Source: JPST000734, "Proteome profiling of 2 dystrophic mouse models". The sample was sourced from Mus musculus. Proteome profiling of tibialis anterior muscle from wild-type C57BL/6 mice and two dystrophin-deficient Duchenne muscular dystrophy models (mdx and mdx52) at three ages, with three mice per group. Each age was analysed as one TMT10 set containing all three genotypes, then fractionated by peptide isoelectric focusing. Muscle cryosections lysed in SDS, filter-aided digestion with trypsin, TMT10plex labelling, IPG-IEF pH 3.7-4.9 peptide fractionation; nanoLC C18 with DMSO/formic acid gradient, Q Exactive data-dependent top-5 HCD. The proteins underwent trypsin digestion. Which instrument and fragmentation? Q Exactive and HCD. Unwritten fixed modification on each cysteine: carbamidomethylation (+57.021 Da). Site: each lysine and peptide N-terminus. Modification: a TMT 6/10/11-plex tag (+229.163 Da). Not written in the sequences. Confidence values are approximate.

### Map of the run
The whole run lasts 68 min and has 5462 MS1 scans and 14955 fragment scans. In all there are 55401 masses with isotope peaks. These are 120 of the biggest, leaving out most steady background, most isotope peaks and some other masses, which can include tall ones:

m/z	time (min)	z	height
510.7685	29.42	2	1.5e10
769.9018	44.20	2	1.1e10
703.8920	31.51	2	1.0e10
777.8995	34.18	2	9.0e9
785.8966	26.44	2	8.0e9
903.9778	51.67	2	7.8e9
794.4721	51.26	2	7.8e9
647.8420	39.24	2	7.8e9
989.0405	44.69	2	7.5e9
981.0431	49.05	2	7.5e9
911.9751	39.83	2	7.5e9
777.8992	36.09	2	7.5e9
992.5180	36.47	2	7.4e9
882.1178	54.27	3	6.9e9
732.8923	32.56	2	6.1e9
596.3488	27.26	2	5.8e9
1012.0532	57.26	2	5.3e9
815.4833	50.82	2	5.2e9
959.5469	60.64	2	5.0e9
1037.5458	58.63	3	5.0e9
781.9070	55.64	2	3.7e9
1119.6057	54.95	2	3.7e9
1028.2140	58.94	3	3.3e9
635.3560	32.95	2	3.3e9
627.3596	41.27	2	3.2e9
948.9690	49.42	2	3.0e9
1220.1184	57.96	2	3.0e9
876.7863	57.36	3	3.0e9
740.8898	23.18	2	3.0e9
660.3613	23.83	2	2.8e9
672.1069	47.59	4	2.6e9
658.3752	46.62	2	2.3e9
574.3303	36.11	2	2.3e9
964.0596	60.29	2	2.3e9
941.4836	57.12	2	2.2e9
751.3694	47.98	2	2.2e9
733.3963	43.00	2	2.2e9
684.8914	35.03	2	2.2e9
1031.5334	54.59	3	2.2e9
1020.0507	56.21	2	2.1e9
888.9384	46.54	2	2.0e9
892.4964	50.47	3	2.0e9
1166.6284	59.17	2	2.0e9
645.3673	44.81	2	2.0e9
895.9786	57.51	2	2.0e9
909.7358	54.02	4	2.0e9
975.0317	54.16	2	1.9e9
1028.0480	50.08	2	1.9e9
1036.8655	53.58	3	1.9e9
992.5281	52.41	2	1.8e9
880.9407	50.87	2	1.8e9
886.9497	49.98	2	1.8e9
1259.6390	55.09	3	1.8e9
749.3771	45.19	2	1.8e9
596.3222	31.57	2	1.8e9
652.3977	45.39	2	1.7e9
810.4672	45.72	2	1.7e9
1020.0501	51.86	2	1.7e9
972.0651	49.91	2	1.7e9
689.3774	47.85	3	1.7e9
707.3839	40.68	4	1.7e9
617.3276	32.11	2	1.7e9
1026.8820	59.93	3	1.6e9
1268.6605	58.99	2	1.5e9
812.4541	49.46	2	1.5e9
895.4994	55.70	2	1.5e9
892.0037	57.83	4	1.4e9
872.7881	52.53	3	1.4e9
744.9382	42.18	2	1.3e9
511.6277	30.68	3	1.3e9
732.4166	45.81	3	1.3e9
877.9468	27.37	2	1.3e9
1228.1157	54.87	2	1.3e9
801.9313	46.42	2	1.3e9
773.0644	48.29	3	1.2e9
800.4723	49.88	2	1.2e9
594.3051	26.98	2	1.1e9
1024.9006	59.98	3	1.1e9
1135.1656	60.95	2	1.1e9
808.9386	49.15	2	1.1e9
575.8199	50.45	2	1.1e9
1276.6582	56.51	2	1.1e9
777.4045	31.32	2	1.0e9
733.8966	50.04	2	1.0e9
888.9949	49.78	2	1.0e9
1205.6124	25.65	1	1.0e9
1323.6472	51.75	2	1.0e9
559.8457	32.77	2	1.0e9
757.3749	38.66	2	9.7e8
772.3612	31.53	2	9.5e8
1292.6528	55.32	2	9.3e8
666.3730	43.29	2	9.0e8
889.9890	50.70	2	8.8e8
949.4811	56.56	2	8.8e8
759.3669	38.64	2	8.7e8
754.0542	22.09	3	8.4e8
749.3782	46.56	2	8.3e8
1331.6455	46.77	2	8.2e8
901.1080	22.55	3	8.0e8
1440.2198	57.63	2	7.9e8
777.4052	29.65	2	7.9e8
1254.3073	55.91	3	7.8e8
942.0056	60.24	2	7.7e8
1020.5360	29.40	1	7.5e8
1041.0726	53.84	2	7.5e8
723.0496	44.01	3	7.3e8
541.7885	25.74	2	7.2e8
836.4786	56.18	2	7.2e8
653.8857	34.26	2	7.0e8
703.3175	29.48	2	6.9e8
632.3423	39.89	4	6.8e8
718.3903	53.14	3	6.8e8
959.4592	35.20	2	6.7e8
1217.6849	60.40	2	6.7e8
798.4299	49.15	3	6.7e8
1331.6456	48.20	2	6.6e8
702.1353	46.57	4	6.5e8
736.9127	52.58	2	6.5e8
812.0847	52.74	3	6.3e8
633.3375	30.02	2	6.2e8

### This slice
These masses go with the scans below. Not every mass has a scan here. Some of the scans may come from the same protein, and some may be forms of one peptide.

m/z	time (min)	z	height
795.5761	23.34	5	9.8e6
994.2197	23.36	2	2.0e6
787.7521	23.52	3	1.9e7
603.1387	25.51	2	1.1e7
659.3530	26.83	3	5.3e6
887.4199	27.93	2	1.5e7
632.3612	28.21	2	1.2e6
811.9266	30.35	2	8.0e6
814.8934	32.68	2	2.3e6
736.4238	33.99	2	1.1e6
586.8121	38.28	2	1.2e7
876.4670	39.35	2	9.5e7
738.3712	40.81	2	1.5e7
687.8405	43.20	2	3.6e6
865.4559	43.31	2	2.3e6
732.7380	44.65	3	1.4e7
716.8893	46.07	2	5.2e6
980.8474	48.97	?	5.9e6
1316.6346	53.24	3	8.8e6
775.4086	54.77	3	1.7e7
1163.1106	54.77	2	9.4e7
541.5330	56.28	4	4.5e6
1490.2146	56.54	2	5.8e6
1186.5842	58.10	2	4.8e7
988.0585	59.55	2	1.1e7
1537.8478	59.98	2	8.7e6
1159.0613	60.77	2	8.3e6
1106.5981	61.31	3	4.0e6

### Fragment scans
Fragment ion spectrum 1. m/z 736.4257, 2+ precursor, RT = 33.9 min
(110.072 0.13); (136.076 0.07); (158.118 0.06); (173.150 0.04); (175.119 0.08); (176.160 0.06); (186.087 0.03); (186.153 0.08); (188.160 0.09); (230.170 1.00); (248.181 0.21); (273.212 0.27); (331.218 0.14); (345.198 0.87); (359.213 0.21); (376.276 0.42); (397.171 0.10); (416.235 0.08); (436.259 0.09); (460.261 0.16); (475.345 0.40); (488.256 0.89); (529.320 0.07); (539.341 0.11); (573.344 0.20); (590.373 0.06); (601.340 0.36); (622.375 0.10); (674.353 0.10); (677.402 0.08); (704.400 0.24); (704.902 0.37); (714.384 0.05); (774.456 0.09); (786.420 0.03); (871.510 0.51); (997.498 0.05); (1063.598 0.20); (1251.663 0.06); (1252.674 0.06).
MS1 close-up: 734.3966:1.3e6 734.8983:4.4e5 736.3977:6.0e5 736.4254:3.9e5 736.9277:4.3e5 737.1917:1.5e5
Peaks accounted for: 230.17 [intact tag], 331.22 [a(1)], 359.21 [b(1)], 376.28 [y(1)], 397.17 [PPSD internal], 436.26 [y(6)(2+)], 460.26 [a(2)], 475.35 [y(2)], 488.26 [b(2)], 573.34 [a(3)], 590.37 [y(3)], 601.34 [b(3)], 677.40 [y(4)], 774.46 [y(5)], 871.51 [y(6)], 997.50 [b(7)]
First choice: EEIPPSDVK - high
Source protein: Xin actin-binding repeat-containing protein 2 (Xirp2, Q4U4S6)

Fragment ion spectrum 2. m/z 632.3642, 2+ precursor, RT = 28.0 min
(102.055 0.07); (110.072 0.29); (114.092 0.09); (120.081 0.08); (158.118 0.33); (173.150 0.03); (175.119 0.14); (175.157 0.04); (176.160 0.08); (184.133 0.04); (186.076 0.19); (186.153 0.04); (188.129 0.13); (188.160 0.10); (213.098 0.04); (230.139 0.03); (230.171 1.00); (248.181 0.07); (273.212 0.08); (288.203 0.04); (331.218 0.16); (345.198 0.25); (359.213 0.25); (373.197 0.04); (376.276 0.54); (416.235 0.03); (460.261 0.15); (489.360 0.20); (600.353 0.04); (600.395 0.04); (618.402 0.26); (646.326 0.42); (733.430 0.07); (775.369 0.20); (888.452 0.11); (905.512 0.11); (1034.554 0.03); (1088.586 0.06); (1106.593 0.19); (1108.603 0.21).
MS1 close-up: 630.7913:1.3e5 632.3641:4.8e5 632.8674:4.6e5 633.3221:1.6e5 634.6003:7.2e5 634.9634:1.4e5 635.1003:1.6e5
Peaks accounted for: 102.06 [Imm-E], 230.17 [intact tag], 331.22 [a(1)], 359.21 [b(1)], 376.28 [y(1)], 460.26 [b(2)], 489.36 [y(2)], 600.40 [y(3)-H2O], 618.40 [y(3)], 646.33 [b(4)], 733.43 [y(4)], 775.37 [b(5)], 888.45 [b(6)], 905.51 [y(6)]
First choice: ETADELK - high
Source protein: Mitogen-activated protein kinase kinase kinase 4 (Map3k4, O08648)

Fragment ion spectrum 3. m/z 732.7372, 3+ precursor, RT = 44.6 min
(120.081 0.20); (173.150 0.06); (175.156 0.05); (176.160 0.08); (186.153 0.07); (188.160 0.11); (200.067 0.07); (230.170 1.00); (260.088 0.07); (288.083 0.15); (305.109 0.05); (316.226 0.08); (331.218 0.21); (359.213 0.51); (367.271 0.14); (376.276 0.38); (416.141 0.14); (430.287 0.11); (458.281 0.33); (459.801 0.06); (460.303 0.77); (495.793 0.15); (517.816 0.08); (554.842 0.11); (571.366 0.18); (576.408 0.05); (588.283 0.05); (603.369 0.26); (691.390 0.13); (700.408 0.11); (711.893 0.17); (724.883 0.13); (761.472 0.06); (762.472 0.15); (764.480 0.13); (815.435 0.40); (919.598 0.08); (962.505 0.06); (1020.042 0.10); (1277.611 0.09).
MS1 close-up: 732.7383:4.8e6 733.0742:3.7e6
Peaks accounted for: 120.08 [Imm-F], 230.17 [intact tag], 331.22 [a(1)], 359.21 [b(1)], 367.27 [y(2)(2+)], 376.28 [y(1)], 430.29 [a(2)], 458.28 [b(2)], 460.30 [y(4)(2+)], 517.82 [y(5)(2+)], 571.37 [b(3)], 691.39 [y(8)(2+)], 700.41 [b(4)], 815.44 [b(5)], 919.60 [y(4)], 962.51 [b(6)], 1277.61 [b(9)]
First choice: EVLEDFAEDGEKK - high
Source protein: Dynamin-like GTPase OPA1, mitochondrial (Opa1, P58281)

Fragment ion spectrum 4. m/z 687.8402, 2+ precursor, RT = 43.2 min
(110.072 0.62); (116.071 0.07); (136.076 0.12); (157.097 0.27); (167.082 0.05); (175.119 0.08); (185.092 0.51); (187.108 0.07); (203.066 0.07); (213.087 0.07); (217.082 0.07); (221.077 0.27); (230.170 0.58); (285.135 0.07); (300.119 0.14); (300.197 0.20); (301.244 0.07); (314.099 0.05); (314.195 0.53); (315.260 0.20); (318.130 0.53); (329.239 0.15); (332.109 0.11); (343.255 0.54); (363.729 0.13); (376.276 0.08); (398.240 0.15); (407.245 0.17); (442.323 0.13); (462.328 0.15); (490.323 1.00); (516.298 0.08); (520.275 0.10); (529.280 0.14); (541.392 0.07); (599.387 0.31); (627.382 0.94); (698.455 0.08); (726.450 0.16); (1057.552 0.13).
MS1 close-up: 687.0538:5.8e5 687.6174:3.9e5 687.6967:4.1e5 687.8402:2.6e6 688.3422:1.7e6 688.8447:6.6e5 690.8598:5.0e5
Peaks accounted for: 110.07 [Imm-H], 157.10 [PS-CO internal], 167.08 [PS-H2O internal], 185.09 [PS internal], 187.11 [VS internal], 203.07 [y(2)-H2O], 213.09 [DP internal], 217.08 [SE internal], 221.08 [y(2)], 230.17 [intact tag], 285.14 [FH internal], 300.12 [y(3)-H2O], 314.10 [SED-H2O internal], 315.26 [a(1)], 318.13 [y(3)], 332.11 [SED internal], 343.26 [b(1)], 398.24 [b(5)-H2O(2+)], 407.25 [b(5)(2+)], 462.33 [a(2)], 490.32 [b(2)], 520.28 [b(7)-H2O(2+)], 529.28 [b(7)(2+)], 599.39 [a(3)], 627.38 [b(3)], 698.46 [a(4)], 726.45 [b(4)], 1057.55 [b(7)]
First choice: LFHVSEDPSD - high
Source protein: Glycogen debranching enzyme (Agl, F8VPN4)

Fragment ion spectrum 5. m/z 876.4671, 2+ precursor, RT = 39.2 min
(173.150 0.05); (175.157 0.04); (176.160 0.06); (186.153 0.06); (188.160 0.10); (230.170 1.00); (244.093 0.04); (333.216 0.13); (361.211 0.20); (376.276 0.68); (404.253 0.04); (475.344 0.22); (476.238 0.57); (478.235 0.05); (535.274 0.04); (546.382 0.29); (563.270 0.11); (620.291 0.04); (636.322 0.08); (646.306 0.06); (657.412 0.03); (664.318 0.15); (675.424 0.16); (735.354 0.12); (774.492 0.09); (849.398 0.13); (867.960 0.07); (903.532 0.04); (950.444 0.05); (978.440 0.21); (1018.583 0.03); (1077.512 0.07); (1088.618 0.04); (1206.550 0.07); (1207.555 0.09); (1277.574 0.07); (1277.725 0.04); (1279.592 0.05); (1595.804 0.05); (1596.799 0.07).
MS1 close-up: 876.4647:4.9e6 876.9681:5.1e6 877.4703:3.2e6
Peaks accounted for: 230.17 [intact tag], 244.09 [NE internal], 333.22 [a(1)], 361.21 [b(1)], 376.28 [y(1)], 475.34 [y(2)], 476.24 [b(2)], 535.27 [a(3)], 546.38 [y(3)], 563.27 [b(3)], 636.32 [a(4)], 646.31 [b(4)-H2O], 657.41 [y(4)-H2O], 664.32 [b(4)], 675.42 [y(4)], 735.35 [b(5)], 774.49 [y(5)], 849.40 [b(6)], 867.96 [precursor-NH3(2+)], 903.53 [y(6)], 950.44 [a(7)], 978.44 [b(7)], 1077.51 [b(8)], 1088.62 [y(8)], 1206.55 [b(9)], 1207.56 [b(9)+i]
First choice: MDSTANEVEAVK - high
Source protein: Protein disulfide-isomerase (P4hb, P09103)

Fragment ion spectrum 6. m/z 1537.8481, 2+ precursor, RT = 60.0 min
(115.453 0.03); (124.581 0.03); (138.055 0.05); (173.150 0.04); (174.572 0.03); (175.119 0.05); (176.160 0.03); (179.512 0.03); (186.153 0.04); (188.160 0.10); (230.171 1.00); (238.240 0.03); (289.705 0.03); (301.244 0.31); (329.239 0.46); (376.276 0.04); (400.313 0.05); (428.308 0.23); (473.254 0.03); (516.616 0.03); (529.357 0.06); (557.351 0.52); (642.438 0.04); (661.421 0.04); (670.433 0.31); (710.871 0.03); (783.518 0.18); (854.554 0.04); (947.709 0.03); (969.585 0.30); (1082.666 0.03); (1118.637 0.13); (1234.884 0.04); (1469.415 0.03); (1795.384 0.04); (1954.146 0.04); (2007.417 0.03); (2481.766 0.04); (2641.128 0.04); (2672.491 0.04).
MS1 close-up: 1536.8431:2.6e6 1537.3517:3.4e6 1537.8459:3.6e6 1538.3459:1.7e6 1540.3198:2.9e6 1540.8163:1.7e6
Peaks accounted for: 175.12 [y(1)], 230.17 [intact tag], 301.24 [a(1)], 329.24 [b(1)], 400.31 [a(2)], 428.31 [b(2)], 529.36 [a(3)], 557.35 [b(3)], 642.44 [a(4)], 661.42 [y(3)], 670.43 [b(4)], 783.52 [b(5)], 854.55 [b(6)], 969.59 [b(7)], 1082.67 [b(8)], 1118.64 [y(7)]
First choice: VVELLADIVQNSSLEDSQIEKER at M+2 - fairly high
Source protein: Cytochrome b-c1 complex subunit 1, mitochondrial (Uqcrc1, Q9CZ13)

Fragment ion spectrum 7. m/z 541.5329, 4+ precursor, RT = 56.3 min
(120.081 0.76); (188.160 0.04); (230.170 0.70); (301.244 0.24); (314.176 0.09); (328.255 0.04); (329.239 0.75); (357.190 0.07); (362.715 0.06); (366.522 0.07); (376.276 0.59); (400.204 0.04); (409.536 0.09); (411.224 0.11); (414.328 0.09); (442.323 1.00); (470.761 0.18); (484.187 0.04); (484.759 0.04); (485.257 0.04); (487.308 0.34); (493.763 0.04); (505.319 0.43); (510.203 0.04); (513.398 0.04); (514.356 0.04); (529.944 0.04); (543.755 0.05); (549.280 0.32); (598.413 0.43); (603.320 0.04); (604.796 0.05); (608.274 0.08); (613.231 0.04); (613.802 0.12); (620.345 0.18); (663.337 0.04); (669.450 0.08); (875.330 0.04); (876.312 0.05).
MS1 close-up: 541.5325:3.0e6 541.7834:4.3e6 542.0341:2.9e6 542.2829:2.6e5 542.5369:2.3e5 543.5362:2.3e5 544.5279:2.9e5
Peaks accounted for: 120.08 [Imm-F], 230.17 [intact tag], 301.24 [a(1)], 329.24 [b(1)], 376.28 [y(1)], 414.33 [a(2)], 442.32 [b(2)], 487.31 [y(2)-H2O], 505.32 [y(2)], 513.40 [a(3)], 598.41 [b(4)], 603.32 [y(3)-NH3], 608.27 [y(8)-H2O(2+)], 620.35 [y(3)], 669.45 [b(5)]
First choice: VLVGANFEEVAFDEK, carrying a calcium ion in place of two protons (+37.947 Da) at an undetermined site - fairly high
Source protein: Protein disulfide-isomerase (P4hb, P09103)

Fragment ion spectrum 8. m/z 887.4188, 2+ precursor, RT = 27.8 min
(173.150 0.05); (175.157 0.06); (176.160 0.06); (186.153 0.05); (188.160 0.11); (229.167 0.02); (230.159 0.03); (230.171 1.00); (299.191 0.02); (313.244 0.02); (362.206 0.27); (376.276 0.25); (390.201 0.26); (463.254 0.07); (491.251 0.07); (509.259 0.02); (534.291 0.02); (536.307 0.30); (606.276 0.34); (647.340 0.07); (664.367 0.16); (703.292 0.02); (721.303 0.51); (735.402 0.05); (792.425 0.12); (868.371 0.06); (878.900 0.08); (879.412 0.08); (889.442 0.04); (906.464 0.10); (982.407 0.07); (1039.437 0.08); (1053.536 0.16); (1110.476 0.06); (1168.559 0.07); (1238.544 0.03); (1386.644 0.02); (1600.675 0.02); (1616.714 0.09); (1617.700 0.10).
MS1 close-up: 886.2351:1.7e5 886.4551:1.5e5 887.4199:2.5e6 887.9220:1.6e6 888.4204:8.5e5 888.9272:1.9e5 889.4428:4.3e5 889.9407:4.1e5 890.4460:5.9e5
Peaks accounted for: 230.17 [intact tag], 362.21 [a(1)], 376.28 [y(1)], 390.20 [b(1)], 463.25 [a(2)], 491.25 [b(2)], 536.31 [y(2)], 606.28 [b(3)], 647.34 [y(3)-NH3], 664.37 [y(3)], 703.29 [b(4)-H2O], 721.30 [b(4)], 735.40 [y(4)], 792.43 [y(5)], 868.37 [b(5)], 878.90 [precursor-NH3(2+)], 889.44 [y(6)-NH3], 906.46 [y(6)], 982.41 [b(6)], 1039.44 [b(7)], 1053.54 [y(7)], 1110.48 [b(8)], 1168.56 [y(8)]
First choice: CTDDFNGAQCK - high
Source protein: 26S proteasome regulatory subunit 6A (Psmc3, O88685)

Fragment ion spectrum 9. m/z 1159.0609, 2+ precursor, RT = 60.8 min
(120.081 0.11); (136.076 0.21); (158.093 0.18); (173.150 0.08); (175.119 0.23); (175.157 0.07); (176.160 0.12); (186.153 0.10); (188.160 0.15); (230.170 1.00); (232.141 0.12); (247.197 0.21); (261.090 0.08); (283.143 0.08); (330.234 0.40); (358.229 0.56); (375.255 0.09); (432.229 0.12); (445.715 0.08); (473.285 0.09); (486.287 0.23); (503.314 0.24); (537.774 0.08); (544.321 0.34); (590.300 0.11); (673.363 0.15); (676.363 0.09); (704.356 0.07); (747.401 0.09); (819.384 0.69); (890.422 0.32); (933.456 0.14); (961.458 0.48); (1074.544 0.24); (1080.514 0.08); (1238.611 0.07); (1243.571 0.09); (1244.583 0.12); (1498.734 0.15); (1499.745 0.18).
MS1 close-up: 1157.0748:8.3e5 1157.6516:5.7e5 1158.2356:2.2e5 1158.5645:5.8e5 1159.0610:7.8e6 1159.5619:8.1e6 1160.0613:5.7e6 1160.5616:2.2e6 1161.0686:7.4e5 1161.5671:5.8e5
Peaks accounted for: 120.08 [Imm-F], 136.08 [Imm-Y], 158.09 [y(1)-NH3], 175.12 [y(1)], 230.17 [intact tag], 232.14 [y(2)], 261.09 [ME internal], 330.23 [a(1)], 358.23 [b(1)], 473.29 [y(4)], 486.29 [b(2)], 544.32 [y(5)], 673.36 [y(6)], 676.36 [a(3)], 704.36 [b(3)], 819.38 [b(4)], 890.42 [b(5)], 961.46 [b(6)], 1074.54 [b(7)], 1080.51 [y(9)], 1243.57 [y(10)], 1244.58 [y(10)+i], 1498.73 [y(13)], 1499.75 [y(13)+i]
First choice: QQW[Dioxidation]DAAIYFMEEALQGR - fairly high
Source protein: Dynamin-like GTPase OPA1, mitochondrial (Opa1, P58281)

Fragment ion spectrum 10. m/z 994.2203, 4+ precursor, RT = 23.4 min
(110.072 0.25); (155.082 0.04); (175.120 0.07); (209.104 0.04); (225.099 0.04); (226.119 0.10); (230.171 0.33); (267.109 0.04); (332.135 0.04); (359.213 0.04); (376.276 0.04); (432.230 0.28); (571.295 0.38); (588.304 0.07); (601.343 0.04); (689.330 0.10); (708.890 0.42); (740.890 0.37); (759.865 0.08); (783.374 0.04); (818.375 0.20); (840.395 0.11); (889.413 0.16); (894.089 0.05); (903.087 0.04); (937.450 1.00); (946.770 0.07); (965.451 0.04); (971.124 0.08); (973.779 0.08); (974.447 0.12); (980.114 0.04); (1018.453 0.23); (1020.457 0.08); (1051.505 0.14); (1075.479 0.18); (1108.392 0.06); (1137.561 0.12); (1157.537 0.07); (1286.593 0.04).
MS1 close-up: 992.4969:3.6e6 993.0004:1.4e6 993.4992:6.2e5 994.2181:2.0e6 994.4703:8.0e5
Peaks accounted for: 110.07 [Imm-H], 155.08 [GP internal], 175.12 [y(1)], 209.10 [AH internal], 225.10 [SH internal], 226.12 [PQ internal], 230.17 [intact tag], 267.11 [HE internal], 432.23 [b(2)], 571.30 [y(5)], 689.33 [b(4)], 783.37 [y(7)], 818.38 [b(5)], 840.40 [y(8)], 889.41 [b(6)], 903.09 [b(21)(3+)], 937.45 [y(9)], 1018.45 [b(7)], 1051.51 [b(15)(2+)], 1075.48 [b(8)], 1137.56 [y(11)], 1157.54 [b(17)(2+)]
First choice: SDQEEAEGPQAEEDKPDGQAHETVPGPDSHTAR at M+1 - fairly high
Source protein: Rho guanine nucleotide exchange factor 10-like protein (Arhgef10l, A2AWP8)

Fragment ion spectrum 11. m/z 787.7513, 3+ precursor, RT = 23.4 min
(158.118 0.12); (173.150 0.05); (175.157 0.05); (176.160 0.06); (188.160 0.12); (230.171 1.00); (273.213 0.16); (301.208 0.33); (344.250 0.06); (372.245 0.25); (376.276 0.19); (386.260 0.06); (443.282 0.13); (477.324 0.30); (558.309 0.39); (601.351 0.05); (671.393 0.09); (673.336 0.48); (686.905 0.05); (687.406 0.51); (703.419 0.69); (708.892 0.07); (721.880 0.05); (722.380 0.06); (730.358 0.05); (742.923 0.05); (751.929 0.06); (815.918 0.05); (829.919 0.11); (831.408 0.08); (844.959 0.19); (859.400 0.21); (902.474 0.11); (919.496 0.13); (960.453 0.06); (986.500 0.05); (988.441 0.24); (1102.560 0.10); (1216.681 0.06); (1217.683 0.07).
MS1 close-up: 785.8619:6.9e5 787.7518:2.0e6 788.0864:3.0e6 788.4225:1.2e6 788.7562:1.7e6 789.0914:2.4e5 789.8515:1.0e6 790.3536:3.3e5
Peaks accounted for: 230.17 [intact tag], 273.21 [a(1)], 301.21 [b(1)], 344.25 [a(2)], 372.25 [b(2)], 376.28 [y(1)], 443.28 [b(3)], 477.32 [y(2)], 558.31 [b(4)], 671.39 [EPKS internal], 673.34 [b(5)], 687.41 [y(8)(2+)], 703.42 [y(4)], 721.88 [b(10)(2+)], 722.38 [b(10)(2+)+i], 730.36 [b(6)], 742.92 [y(9)-H2O(2+)], 751.93 [y(9)(2+)], 829.92 [b(12)(2+)], 831.41 [a(7)], 844.96 [y(11)(2+)], 859.40 [b(7)], 902.47 [y(12)(2+)], 919.50 [y(6)], 960.45 [a(8)], 986.50 [y(14)-H2O(2+)], 988.44 [b(8)]
First choice: AAADDGEEPKSEPETK - high
Source protein: DNA repair nuclease/redox regulator APEX1 (Apex1, P28352)

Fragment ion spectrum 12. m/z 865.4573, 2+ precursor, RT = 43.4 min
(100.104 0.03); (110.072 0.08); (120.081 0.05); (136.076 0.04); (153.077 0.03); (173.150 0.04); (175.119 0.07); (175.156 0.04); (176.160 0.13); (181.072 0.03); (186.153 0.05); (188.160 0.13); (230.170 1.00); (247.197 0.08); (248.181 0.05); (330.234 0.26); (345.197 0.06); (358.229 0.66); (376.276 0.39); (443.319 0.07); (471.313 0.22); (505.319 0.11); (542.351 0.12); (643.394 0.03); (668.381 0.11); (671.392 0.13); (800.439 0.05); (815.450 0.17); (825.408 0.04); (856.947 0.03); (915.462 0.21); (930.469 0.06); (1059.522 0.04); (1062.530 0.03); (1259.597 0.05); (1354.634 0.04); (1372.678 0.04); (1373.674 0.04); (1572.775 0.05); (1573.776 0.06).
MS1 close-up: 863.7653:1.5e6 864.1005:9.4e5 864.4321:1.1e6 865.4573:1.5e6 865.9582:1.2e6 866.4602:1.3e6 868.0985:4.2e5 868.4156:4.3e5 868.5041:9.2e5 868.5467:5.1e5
Peaks accounted for: 120.08 [Imm-F], 136.08 [Imm-Y], 230.17 [intact tag], 330.23 [a(1)], 358.23 [b(1)], 376.28 [y(1)], 443.32 [a(2)], 471.31 [b(2)], 505.32 [y(2)], 542.35 [b(3)], 643.39 [a(4)], 668.38 [y(3)], 671.39 [b(4)], 800.44 [b(5)], 815.45 [y(4)], 856.95 [precursor-NH3(2+)], 915.46 [b(6)], 930.47 [y(5)], 1059.52 [y(6)], 1062.53 [b(7)], 1259.60 [y(8)], 1354.63 [b(9)], 1372.68 [y(9)], 1373.67 [y(9)+i]
First choice: QIAEEDFYEK - high
Source protein: DNA replication licensing factor MCM7 (Mcm7, Q61881)

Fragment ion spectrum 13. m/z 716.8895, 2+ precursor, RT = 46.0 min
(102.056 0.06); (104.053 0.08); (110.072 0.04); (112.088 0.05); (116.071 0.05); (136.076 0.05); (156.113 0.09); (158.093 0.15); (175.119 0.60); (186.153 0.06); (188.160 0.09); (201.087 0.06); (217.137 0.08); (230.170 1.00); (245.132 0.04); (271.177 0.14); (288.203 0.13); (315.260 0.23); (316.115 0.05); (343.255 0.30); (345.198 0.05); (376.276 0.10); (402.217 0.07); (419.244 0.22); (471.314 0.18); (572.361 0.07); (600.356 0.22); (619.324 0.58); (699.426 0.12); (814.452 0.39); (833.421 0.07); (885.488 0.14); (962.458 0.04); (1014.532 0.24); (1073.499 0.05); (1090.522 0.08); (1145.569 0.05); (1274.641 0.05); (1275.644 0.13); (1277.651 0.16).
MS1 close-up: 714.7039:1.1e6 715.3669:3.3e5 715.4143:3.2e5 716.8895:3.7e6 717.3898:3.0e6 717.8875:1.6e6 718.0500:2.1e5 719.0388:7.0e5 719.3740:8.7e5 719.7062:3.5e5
Peaks accounted for: 102.06 [Imm-E], 104.05 [Imm-M], 112.09 [Imm-R-NH3], 158.09 [y(1)-NH3], 175.12 [y(1)], 201.09 [AQ[Deamidated] internal], 217.14 [ML-CO internal], 230.17 [intact tag], 245.13 [ML internal], 271.18 [y(2)-NH3], 288.20 [y(2)], 315.26 [a(1)], 316.12 [DAQ[Deamidated] internal], 343.26 [b(1)], 402.22 [y(3)-NH3], 419.24 [y(3)], 471.31 [b(2)], 572.36 [a(3)], 600.36 [b(3)], 619.32 [y(5)], 699.43 [b(4)], 814.45 [b(5)], 833.42 [y(7)], 885.49 [b(6)], 962.46 [y(8)], 1014.53 [b(7)], 1073.50 [y(9)-NH3], 1090.52 [y(9)], 1145.57 [b(8)]
First choice: IQEVDAQ[Deamidated]MLR - high
Source protein: Cytochrome b-c1 complex subunit 1, mitochondrial (Uqcrc1, Q9CZ13)

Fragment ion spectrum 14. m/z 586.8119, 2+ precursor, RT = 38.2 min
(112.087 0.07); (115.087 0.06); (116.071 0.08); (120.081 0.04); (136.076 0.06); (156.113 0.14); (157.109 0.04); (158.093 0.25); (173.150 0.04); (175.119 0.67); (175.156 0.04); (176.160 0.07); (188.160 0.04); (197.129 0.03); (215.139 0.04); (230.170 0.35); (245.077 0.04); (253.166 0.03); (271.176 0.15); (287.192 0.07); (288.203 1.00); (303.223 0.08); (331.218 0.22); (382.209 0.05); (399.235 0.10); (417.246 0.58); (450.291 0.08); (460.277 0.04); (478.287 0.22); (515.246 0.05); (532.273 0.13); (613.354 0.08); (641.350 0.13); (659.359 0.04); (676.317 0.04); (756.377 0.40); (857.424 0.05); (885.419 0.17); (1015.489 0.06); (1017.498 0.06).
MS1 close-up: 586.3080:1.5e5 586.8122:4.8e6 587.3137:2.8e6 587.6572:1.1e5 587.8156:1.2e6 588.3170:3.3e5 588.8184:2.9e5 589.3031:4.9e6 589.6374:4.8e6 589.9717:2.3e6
Peaks accounted for: 112.09 [Imm-R-NH3], 157.11 [y(1)-H2O], 158.09 [y(1)-NH3], 175.12 [y(1)], 230.17 [intact tag], 245.08 [DQ[Deamidated] internal], 271.18 [y(2)-NH3], 288.20 [y(2)], 399.24 [y(3)-H2O], 417.25 [y(3)], 515.25 [y(4)-NH3], 532.27 [y(4)], 613.35 [a(4)], 641.35 [b(4)], 756.38 [b(5)], 857.42 [a(6)], 885.42 [b(6)]
First choice: AQDPDQ[Deamidated]LR - medium / AQPDDQ[Deamidated]LR - very low
Source protein: Dipeptidyl peptidase 3 (Dpp3, Q99KK7), if the peptide is right

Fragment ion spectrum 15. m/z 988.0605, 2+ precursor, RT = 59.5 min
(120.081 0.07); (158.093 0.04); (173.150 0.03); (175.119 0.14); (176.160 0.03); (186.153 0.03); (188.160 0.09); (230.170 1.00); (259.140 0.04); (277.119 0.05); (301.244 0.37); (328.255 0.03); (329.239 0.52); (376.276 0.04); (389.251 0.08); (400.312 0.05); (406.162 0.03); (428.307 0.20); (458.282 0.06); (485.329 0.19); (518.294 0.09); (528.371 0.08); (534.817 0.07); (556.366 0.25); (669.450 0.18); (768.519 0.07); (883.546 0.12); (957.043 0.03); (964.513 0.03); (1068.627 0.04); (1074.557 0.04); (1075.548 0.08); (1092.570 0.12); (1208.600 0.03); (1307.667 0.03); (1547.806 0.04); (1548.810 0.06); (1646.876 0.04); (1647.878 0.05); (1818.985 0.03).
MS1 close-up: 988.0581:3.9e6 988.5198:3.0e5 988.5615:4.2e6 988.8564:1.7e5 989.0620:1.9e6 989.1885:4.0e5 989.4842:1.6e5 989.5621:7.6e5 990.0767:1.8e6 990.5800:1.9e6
Peaks accounted for: 120.08 [Imm-F], 158.09 [y(1)-NH3], 175.12 [y(1)], 230.17 [intact tag], 259.14 [y(2)-NH3], 277.12 [FE internal], 301.24 [a(1)], 329.24 [b(1)], 389.25 [y(3)], 400.31 [a(2)], 406.16 [FEE internal], 428.31 [b(2)], 485.33 [b(3)], 518.29 [y(4)], 528.37 [a(4)], 556.37 [b(4)], 669.45 [b(5)], 768.52 [b(6)], 883.55 [b(7)], 964.51 [y(8)], 1068.63 [b(9)], 1074.56 [y(9)-H2O], 1075.55 [y(9)-NH3], 1092.57 [y(9)], 1547.81 [y(14)], 1548.81 [y(14)+i], 1646.88 [y(15)], 1647.88 [y(15)+i]
First choice: VVGALVDQGIFEELTR - high
Source protein: TBC1 domain family member 9B (Tbc1d9b, Q5SVR0)

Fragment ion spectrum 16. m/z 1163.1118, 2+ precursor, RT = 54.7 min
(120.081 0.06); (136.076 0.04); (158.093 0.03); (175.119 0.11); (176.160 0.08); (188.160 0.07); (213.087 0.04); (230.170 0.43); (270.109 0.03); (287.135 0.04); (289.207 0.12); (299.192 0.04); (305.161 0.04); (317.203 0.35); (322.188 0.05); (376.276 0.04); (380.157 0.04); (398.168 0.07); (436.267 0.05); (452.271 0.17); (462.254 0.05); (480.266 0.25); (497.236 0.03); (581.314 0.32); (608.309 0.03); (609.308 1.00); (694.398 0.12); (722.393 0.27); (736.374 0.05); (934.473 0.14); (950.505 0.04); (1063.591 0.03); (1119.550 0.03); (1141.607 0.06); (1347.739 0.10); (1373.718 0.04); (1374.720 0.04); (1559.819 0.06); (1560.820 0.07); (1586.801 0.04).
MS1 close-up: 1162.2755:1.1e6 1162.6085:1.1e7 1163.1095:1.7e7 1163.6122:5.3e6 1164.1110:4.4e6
Peaks accounted for: 120.08 [Imm-F], 136.08 [Imm-Y], 158.09 [y(1)-NH3], 175.12 [y(1)], 213.09 [PD internal], 230.17 [intact tag], 270.11 [PDG internal], 289.21 [a(1)], 305.16 [y(2)-NH3], 317.20 [b(1)], 322.19 [y(2)], 398.17 [PDGQ internal], 452.27 [a(2)], 462.25 [b(2)-H2O], 480.27 [b(2)], 497.24 [PDGQV internal], 581.31 [a(3)], 609.31 [b(3)], 694.40 [a(4)], 722.39 [b(4)], 934.47 [b(6)], 1119.55 [b(8)], 1373.72 [y(12)-NH3], 1374.72 [y(12)-NH3+i]
First choice: SYELPDGQVITIGN[Deamidated]ERFR at M+1 - medium
Source protein: Actin, alpha skeletal muscle (Acta1, P68134) (or a close relative), if the peptide is right

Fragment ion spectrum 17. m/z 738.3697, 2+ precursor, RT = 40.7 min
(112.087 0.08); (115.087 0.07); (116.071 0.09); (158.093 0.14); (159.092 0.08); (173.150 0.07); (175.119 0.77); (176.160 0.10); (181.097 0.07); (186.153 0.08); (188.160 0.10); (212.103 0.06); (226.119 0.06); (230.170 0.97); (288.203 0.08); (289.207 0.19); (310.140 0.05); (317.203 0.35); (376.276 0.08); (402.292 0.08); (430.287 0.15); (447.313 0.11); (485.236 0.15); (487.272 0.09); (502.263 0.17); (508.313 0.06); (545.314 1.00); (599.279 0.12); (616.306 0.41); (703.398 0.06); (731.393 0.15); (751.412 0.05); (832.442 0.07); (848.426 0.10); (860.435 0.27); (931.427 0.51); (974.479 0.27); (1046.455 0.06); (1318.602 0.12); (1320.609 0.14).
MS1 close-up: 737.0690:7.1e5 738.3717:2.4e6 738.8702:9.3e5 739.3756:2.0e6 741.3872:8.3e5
Peaks accounted for: 112.09 [Imm-R-NH3], 158.09 [y(1)-NH3], 159.09 [Imm-W], 175.12 [y(1)], 212.10 [NP internal], 230.17 [intact tag], 289.21 [a(1)], 317.20 [b(1)], 402.29 [a(2)], 430.29 [b(2)], 485.24 [y(4)-NH3], 502.26 [y(4)], 545.31 [b(3)], 599.28 [y(5)-NH3], 616.31 [y(5)], 703.40 [a(4)], 731.39 [b(4)], 832.44 [a(5)], 860.44 [b(5)], 931.43 [y(7)], 974.48 [b(6)], 1046.46 [y(8)]
First choice: SLDWENPTER - high
Source protein: Glycogen debranching enzyme (Agl, F8VPN4)

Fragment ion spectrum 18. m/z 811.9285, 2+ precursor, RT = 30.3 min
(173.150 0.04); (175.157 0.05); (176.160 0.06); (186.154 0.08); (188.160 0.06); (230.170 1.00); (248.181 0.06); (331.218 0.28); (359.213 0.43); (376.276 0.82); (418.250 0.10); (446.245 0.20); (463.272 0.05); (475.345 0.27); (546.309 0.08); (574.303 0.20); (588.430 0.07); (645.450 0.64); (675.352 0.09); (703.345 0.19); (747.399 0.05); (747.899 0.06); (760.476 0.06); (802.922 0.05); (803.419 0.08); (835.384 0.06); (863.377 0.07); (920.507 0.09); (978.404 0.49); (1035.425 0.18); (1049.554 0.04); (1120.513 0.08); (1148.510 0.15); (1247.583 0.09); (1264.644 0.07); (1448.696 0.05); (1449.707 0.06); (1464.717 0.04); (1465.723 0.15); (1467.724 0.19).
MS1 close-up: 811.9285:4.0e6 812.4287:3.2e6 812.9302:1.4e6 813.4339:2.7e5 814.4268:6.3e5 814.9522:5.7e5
Peaks accounted for: 230.17 [intact tag], 331.22 [a(1)], 359.21 [b(1)], 376.28 [y(1)], 418.25 [a(2)], 446.25 [b(2)], 475.35 [y(2)], 546.31 [a(3)], 574.30 [b(3)], 588.43 [y(3)], 645.45 [y(4)], 675.35 [a(4)], 703.35 [b(4)], 760.48 [y(5)], 802.92 [precursor-H2O(2+)], 803.42 [precursor-NH3(2+)], 835.38 [a(5)], 863.38 [b(5)], 920.51 [y(6)], 978.40 [b(6)], 1035.43 [b(7)], 1049.55 [y(7)], 1120.51 [a(8)], 1148.51 [b(8)], 1247.58 [b(9)], 1264.64 [y(9)]
First choice: ESQECDGLVK - high
Source protein: Xin actin-binding repeat-containing protein 2 (Xirp2, Q4U4S6)

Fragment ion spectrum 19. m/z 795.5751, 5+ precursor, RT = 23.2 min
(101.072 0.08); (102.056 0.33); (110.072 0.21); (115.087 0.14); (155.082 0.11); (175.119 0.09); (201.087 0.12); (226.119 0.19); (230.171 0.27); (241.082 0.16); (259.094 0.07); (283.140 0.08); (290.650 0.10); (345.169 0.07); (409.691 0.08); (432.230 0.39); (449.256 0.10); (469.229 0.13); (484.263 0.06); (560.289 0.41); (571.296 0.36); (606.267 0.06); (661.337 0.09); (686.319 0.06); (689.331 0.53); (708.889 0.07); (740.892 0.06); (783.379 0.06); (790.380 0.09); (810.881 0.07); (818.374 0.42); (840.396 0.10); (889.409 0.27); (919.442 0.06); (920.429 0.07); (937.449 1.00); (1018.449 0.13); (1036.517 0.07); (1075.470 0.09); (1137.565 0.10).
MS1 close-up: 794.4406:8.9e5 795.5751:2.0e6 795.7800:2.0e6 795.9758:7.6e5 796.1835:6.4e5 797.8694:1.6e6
Peaks accounted for: 101.07 [Imm-Q], 102.06 [Imm-E], 110.07 [Imm-H], 155.08 [GP internal], 175.12 [y(1)], 201.09 [EA internal], 226.12 [PQ internal], 230.17 [intact tag], 241.08 [EE-H2O internal], 259.09 [EE internal], 283.14 [GPQ internal], 432.23 [b(2)], 469.23 [y(9)(2+)], 484.26 [y(4)], 560.29 [b(3)], 571.30 [y(5)], 606.27 [PDGQAH internal], 661.34 [a(4)], 686.32 [y(6)], 689.33 [b(4)], 783.38 [y(7)], 790.38 [a(5)], 818.37 [b(5)], 840.40 [y(8)], 889.41 [b(6)], 919.44 [y(9)-H2O], 920.43 [y(9)-NH3], 937.45 [y(9)], 1018.45 [b(7)], 1036.52 [y(10)], 1075.47 [b(8)], 1137.57 [y(11)]
First choice: SDQEEAEGPQAEEDKPDGQAHETVPGPDSHTAR at M+1 - medium / SDQEEAEGPQ[Deamidated]AEEDKPDGQAHETVPGPDSHTAR - very low / SDQEEAEGPQAEEDKPDGQ[Deamidated]AHETVPGPDSHTAR - very low
Source protein: Rho guanine nucleotide exchange factor 10-like protein (Arhgef10l, A2AWP8)

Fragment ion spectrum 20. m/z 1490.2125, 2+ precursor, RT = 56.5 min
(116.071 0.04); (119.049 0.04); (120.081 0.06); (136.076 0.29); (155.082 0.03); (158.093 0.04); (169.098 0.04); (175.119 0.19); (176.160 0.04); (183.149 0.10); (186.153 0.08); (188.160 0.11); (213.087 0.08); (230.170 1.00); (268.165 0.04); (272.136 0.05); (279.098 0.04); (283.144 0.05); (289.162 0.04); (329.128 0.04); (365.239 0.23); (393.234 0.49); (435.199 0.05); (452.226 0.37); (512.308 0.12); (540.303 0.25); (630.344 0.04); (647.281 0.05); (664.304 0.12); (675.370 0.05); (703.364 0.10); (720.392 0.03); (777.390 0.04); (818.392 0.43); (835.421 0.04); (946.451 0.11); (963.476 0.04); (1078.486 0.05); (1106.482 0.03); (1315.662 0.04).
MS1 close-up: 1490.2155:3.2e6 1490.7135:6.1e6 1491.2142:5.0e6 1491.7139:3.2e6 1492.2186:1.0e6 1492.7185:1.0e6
Peaks accounted for: 120.08 [Imm-F], 136.08 [Imm-Y], 155.08 [GP internal], 158.09 [y(1)-NH3], 169.10 [PA internal], 175.12 [y(1)], 213.09 [PD internal], 230.17 [intact tag], 268.17 [PAV internal], 272.14 [y(2)-NH3], 279.10 [YD internal], 289.16 [y(2)], 329.13 [CPA internal], 365.24 [a(1)], 393.23 [b(1)], 435.20 [y(3)-NH3], 452.23 [y(3)], 512.31 [a(2)], 540.30 [b(2)], 647.28 [y(5)-NH3], 664.30 [y(5)], 675.37 [a(3)], 703.36 [b(3)], 777.39 [y(6)], 818.39 [b(4)], 946.45 [b(5)], 1078.49 [a(6)], 1106.48 [b(6)], 1315.66 [y(11)]
First choice: YFYDQCPAVAGYGPIE[Methyl]QLPDYNR - medium
Source protein: Cytochrome b-c1 complex subunit 1, mitochondrial (Uqcrc1, Q9CZ13), if the peptide is right

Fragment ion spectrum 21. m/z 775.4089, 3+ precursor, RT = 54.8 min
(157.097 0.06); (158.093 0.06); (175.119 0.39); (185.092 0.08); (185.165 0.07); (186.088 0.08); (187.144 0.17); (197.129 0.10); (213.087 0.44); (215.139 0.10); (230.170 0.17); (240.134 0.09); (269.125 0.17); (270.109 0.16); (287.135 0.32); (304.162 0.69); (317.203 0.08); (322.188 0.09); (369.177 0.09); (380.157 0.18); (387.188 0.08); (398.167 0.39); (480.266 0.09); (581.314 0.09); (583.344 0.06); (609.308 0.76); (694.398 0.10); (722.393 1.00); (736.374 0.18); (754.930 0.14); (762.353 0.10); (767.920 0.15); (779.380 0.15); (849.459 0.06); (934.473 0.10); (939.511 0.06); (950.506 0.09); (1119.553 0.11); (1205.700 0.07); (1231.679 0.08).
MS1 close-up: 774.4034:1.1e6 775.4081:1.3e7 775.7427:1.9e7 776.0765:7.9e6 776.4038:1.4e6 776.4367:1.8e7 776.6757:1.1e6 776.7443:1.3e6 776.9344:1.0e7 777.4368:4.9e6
Peaks accounted for: 158.09 [y(1)-NH3], 175.12 [y(1)], 185.09 [PD-CO internal], 186.09 [GQ internal], 187.14 [IT-CO internal], 197.13 [IT-H2O internal], 213.09 [PD internal], 215.14 [IT internal], 230.17 [intact tag], 270.11 [PDG internal], 317.20 [b(1)], 322.19 [y(2)], 387.19 [TIGN[Deamidated] internal], 398.17 [PDGQ internal], 480.27 [b(2)], 581.31 [a(3)], 609.31 [b(3)], 694.40 [a(4)], 722.39 [b(4)], 762.35 [y(6)-NH3], 779.38 [y(6)], 849.46 [y(15)-H2O(2+)], 934.47 [b(6)], 1119.55 [b(8)]
First choice: SYELPDGQVITIGN[Deamidated]ERFR - medium / SYELPDGQVITIGNER[Deamidated]FR - very low
Source protein: Actin, alpha skeletal muscle (Acta1, P68134) (or a close relative)

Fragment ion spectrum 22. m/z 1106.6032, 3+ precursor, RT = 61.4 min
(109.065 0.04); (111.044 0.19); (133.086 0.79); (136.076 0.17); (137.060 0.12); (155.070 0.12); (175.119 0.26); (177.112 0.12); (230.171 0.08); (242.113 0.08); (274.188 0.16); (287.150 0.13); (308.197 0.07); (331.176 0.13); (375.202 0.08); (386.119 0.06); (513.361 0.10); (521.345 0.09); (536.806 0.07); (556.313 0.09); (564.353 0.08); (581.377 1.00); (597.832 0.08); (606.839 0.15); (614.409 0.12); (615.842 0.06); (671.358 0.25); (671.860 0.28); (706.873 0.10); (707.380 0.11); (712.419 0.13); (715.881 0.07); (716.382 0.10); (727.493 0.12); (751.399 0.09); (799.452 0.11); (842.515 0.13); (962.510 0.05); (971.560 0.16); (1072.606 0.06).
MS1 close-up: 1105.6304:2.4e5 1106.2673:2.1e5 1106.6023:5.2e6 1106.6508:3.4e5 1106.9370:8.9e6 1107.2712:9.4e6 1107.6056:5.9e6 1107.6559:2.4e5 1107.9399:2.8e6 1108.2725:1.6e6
Peaks accounted for: 136.08 [Imm-Y], 175.12 [y(1)], 230.17 [intact tag], 274.19 [y(2)], 308.20 [PPI internal], 513.36 [b(3)], 564.35 [y(5)-NH3], 581.38 [y(5)], 614.41 [b(4)], 712.42 [y(6)], 727.49 [b(5)], 799.45 [y(7)], 842.52 [b(6)], 962.51 [y(8)], 971.56 [b(7)], 1072.61 [b(8)]
First choice: AVLTIDETGTEAAAATVLQVATYSMPPIVR - fairly high
Source protein: Alpha-1-antitrypsin 1-4 (Serpina1d, Q00897)

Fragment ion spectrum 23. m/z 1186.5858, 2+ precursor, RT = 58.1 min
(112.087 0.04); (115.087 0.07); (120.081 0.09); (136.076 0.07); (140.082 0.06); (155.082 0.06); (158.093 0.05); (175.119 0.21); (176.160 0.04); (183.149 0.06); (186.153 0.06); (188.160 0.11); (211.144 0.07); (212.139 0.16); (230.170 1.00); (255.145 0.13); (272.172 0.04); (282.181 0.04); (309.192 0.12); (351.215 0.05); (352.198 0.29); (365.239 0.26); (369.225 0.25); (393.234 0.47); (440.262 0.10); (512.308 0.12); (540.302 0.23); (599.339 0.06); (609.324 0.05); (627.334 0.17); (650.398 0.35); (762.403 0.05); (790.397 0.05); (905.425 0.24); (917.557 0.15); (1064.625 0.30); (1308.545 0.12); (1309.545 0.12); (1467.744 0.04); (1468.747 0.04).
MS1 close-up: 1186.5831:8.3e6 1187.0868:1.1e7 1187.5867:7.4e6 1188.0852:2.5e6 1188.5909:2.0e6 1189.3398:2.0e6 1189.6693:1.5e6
Peaks accounted for: 112.09 [Imm-R-NH3], 120.08 [Imm-F], 136.08 [Imm-Y], 155.08 [PG internal], 158.09 [y(1)-NH3], 175.12 [y(1)], 183.15 [IP-CO internal], 211.14 [IP internal], 230.17 [intact tag], 255.15 [y(2)-NH3], 272.17 [y(2)], 282.18 [PLA internal], 351.22 [y(3)-H2O], 352.20 [y(3)-NH3], 365.24 [a(1)], 369.23 [y(3)], 393.23 [b(1)], 440.26 [y(4)], 512.31 [a(2)], 540.30 [b(2)], 599.34 [a(3)], 609.32 [b(3)-H2O], 627.33 [b(3)], 650.40 [y(6)], 762.40 [a(4)], 790.40 [b(4)], 905.43 [b(5)], 917.56 [y(9)], 1064.63 [y(10)], 1308.55 [b(9)], 1309.55 [b(9)+i], 1467.74 [y(14)], 1468.75 [y(14)+i]
First choice: YFSYDCGADFPGIPLAPPR - high
Source protein: Laminin subunit beta-2 (Lamb2, Q61292)

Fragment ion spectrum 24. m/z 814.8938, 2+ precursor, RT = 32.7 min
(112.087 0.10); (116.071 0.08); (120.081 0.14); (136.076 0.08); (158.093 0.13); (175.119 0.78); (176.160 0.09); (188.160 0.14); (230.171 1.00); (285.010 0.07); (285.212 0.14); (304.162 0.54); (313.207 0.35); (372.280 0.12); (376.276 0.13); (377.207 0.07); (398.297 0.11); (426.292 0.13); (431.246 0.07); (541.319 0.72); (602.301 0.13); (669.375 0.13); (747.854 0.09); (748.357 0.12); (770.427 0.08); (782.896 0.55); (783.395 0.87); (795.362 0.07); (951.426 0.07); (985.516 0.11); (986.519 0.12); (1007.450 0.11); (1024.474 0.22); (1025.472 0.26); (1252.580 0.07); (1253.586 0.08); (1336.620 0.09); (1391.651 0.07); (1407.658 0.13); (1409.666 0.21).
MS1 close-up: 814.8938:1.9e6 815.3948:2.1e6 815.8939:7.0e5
Peaks accounted for: 112.09 [Imm-R-NH3], 120.08 [Imm-F], 158.09 [y(1)-NH3], 175.12 [y(1)], 230.17 [intact tag], 304.16 [y(2)], 377.21 [b(1)], 426.29 [b(2)-CH4SO], 541.32 [b(3)-CH4SO], 669.38 [b(4)-CH4SO], 770.43 [b(5)-CH4SO], 782.90 [precursor-CH4SO(2+)], 783.40 [precursor-CH4SO(2+)+i], 795.36 [y(6)], 985.52 [b(7)-CH4SO], 986.52 [b(7)-CH4SO+i], 1007.45 [y(8)-NH3], 1024.47 [y(8)], 1025.47 [y(8)+i], 1252.58 [y(10)], 1253.59 [y(10)+i]
First choice: M[Oxidation]LDQTTNFEER - high
Source protein: Smoothelin (Smtn, Q921U8)

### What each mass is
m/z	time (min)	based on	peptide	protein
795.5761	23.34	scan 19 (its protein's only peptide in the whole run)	SDQEEAEGPQAEEDKPDGQAHETVPGPDSHTAR at M+1 (uncertain)	Arhgef10l (rests on one peptide)
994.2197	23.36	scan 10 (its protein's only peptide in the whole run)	SDQEEAEGPQAEEDKPDGQAHETVPGPDSHTAR at M+1	Arhgef10l (rests on one peptide)
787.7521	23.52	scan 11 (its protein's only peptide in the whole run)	AAADDGEEPKSEPETK	Apex1 (rests on one peptide)
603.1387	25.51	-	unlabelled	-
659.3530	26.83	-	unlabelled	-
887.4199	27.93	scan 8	CTDDFNGAQCK	Psmc3
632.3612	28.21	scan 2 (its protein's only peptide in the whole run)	ETADELK	Map3k4 (rests on one peptide)
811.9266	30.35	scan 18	ESQECDGLVK	Xirp2
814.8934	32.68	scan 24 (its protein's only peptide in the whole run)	M[Oxidation]LDQTTNFEER	Smtn (rests on one peptide)
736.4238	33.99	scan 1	EEIPPSDVK	Xirp2
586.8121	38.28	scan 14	AQDPDQ[Deamidated]LR (uncertain)	Dpp3, if the peptide is right
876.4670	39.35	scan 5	MDSTANEVEAVK	P4hb
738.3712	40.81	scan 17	SLDWENPTER	Agl
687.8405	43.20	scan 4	LFHVSEDPSD	Agl
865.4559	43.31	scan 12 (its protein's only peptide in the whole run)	QIAEEDFYEK	Mcm7 (rests on one peptide)
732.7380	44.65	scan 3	EVLEDFAEDGEKK	Opa1
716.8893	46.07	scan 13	IQEVDAQ[Deamidated]MLR	Uqcrc1
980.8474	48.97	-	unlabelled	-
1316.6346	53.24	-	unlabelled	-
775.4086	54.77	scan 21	SYELPDGQVITIGN[Deamidated]ERFR (site uncertain)	Acta1 (or a close relative)
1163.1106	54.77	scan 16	SYELPDGQVITIGN[Deamidated]ERFR at M+1 (uncertain)	Acta1 (or a close relative), if the peptide is right
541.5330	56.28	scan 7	VLVGANFEEVAFDEK plus a calcium ion in place of two protons (+37.947 Da), site not determined	P4hb
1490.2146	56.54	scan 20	YFYDQCPAVAGYGPIE[Methyl]QLPDYNR (uncertain)	Uqcrc1, if the peptide is right
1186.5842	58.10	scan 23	YFSYDCGADFPGIPLAPPR	Lamb2
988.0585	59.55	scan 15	VVGALVDQGIFEELTR	Tbc1d9b
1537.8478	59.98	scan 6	VVELLADIVQNSSLEDSQIEKER at M+2	Uqcrc1
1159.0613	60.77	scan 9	QQW[Dioxidation]DAAIYFMEEALQGR	Opa1
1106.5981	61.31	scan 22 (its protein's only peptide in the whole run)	AVLTIDETGTEAAAATVLQVATYSMPPIVR	Serpina1d (rests on one peptide)

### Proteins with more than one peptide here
- Scans 1 and 18: 2 peptides of Xin actin-binding repeat-containing protein 2 (Xirp2, Q4U4S6). These scans cover residues 1025-1034 and 1286-1294 of its 3784 residues.
- Scans 3 and 9: 2 peptides of Dynamin-like GTPase OPA1, mitochondrial (Opa1, P58281). These scans cover residues 739-755 and 912-924 of its 960 residues.
- Scans 4 and 17: 2 peptides of Glycogen debranching enzyme (Agl, F8VPN4). These scans cover residues 64-73 and 1338-1347 of its 1532 residues.
- Scans 5 and 7: 2 peptides of Protein disulfide-isomerase (P4hb, P09103). These scans cover residues 373-387 and 427-438 of its 509 residues.
- Scans 6 and 13: 2 peptides of Cytochrome b-c1 complex subunit 1, mitochondrial (Uqcrc1, Q9CZ13). These scans cover residues 143-165 and 433-442 of its 480 residues. Scan 20 may belong here too.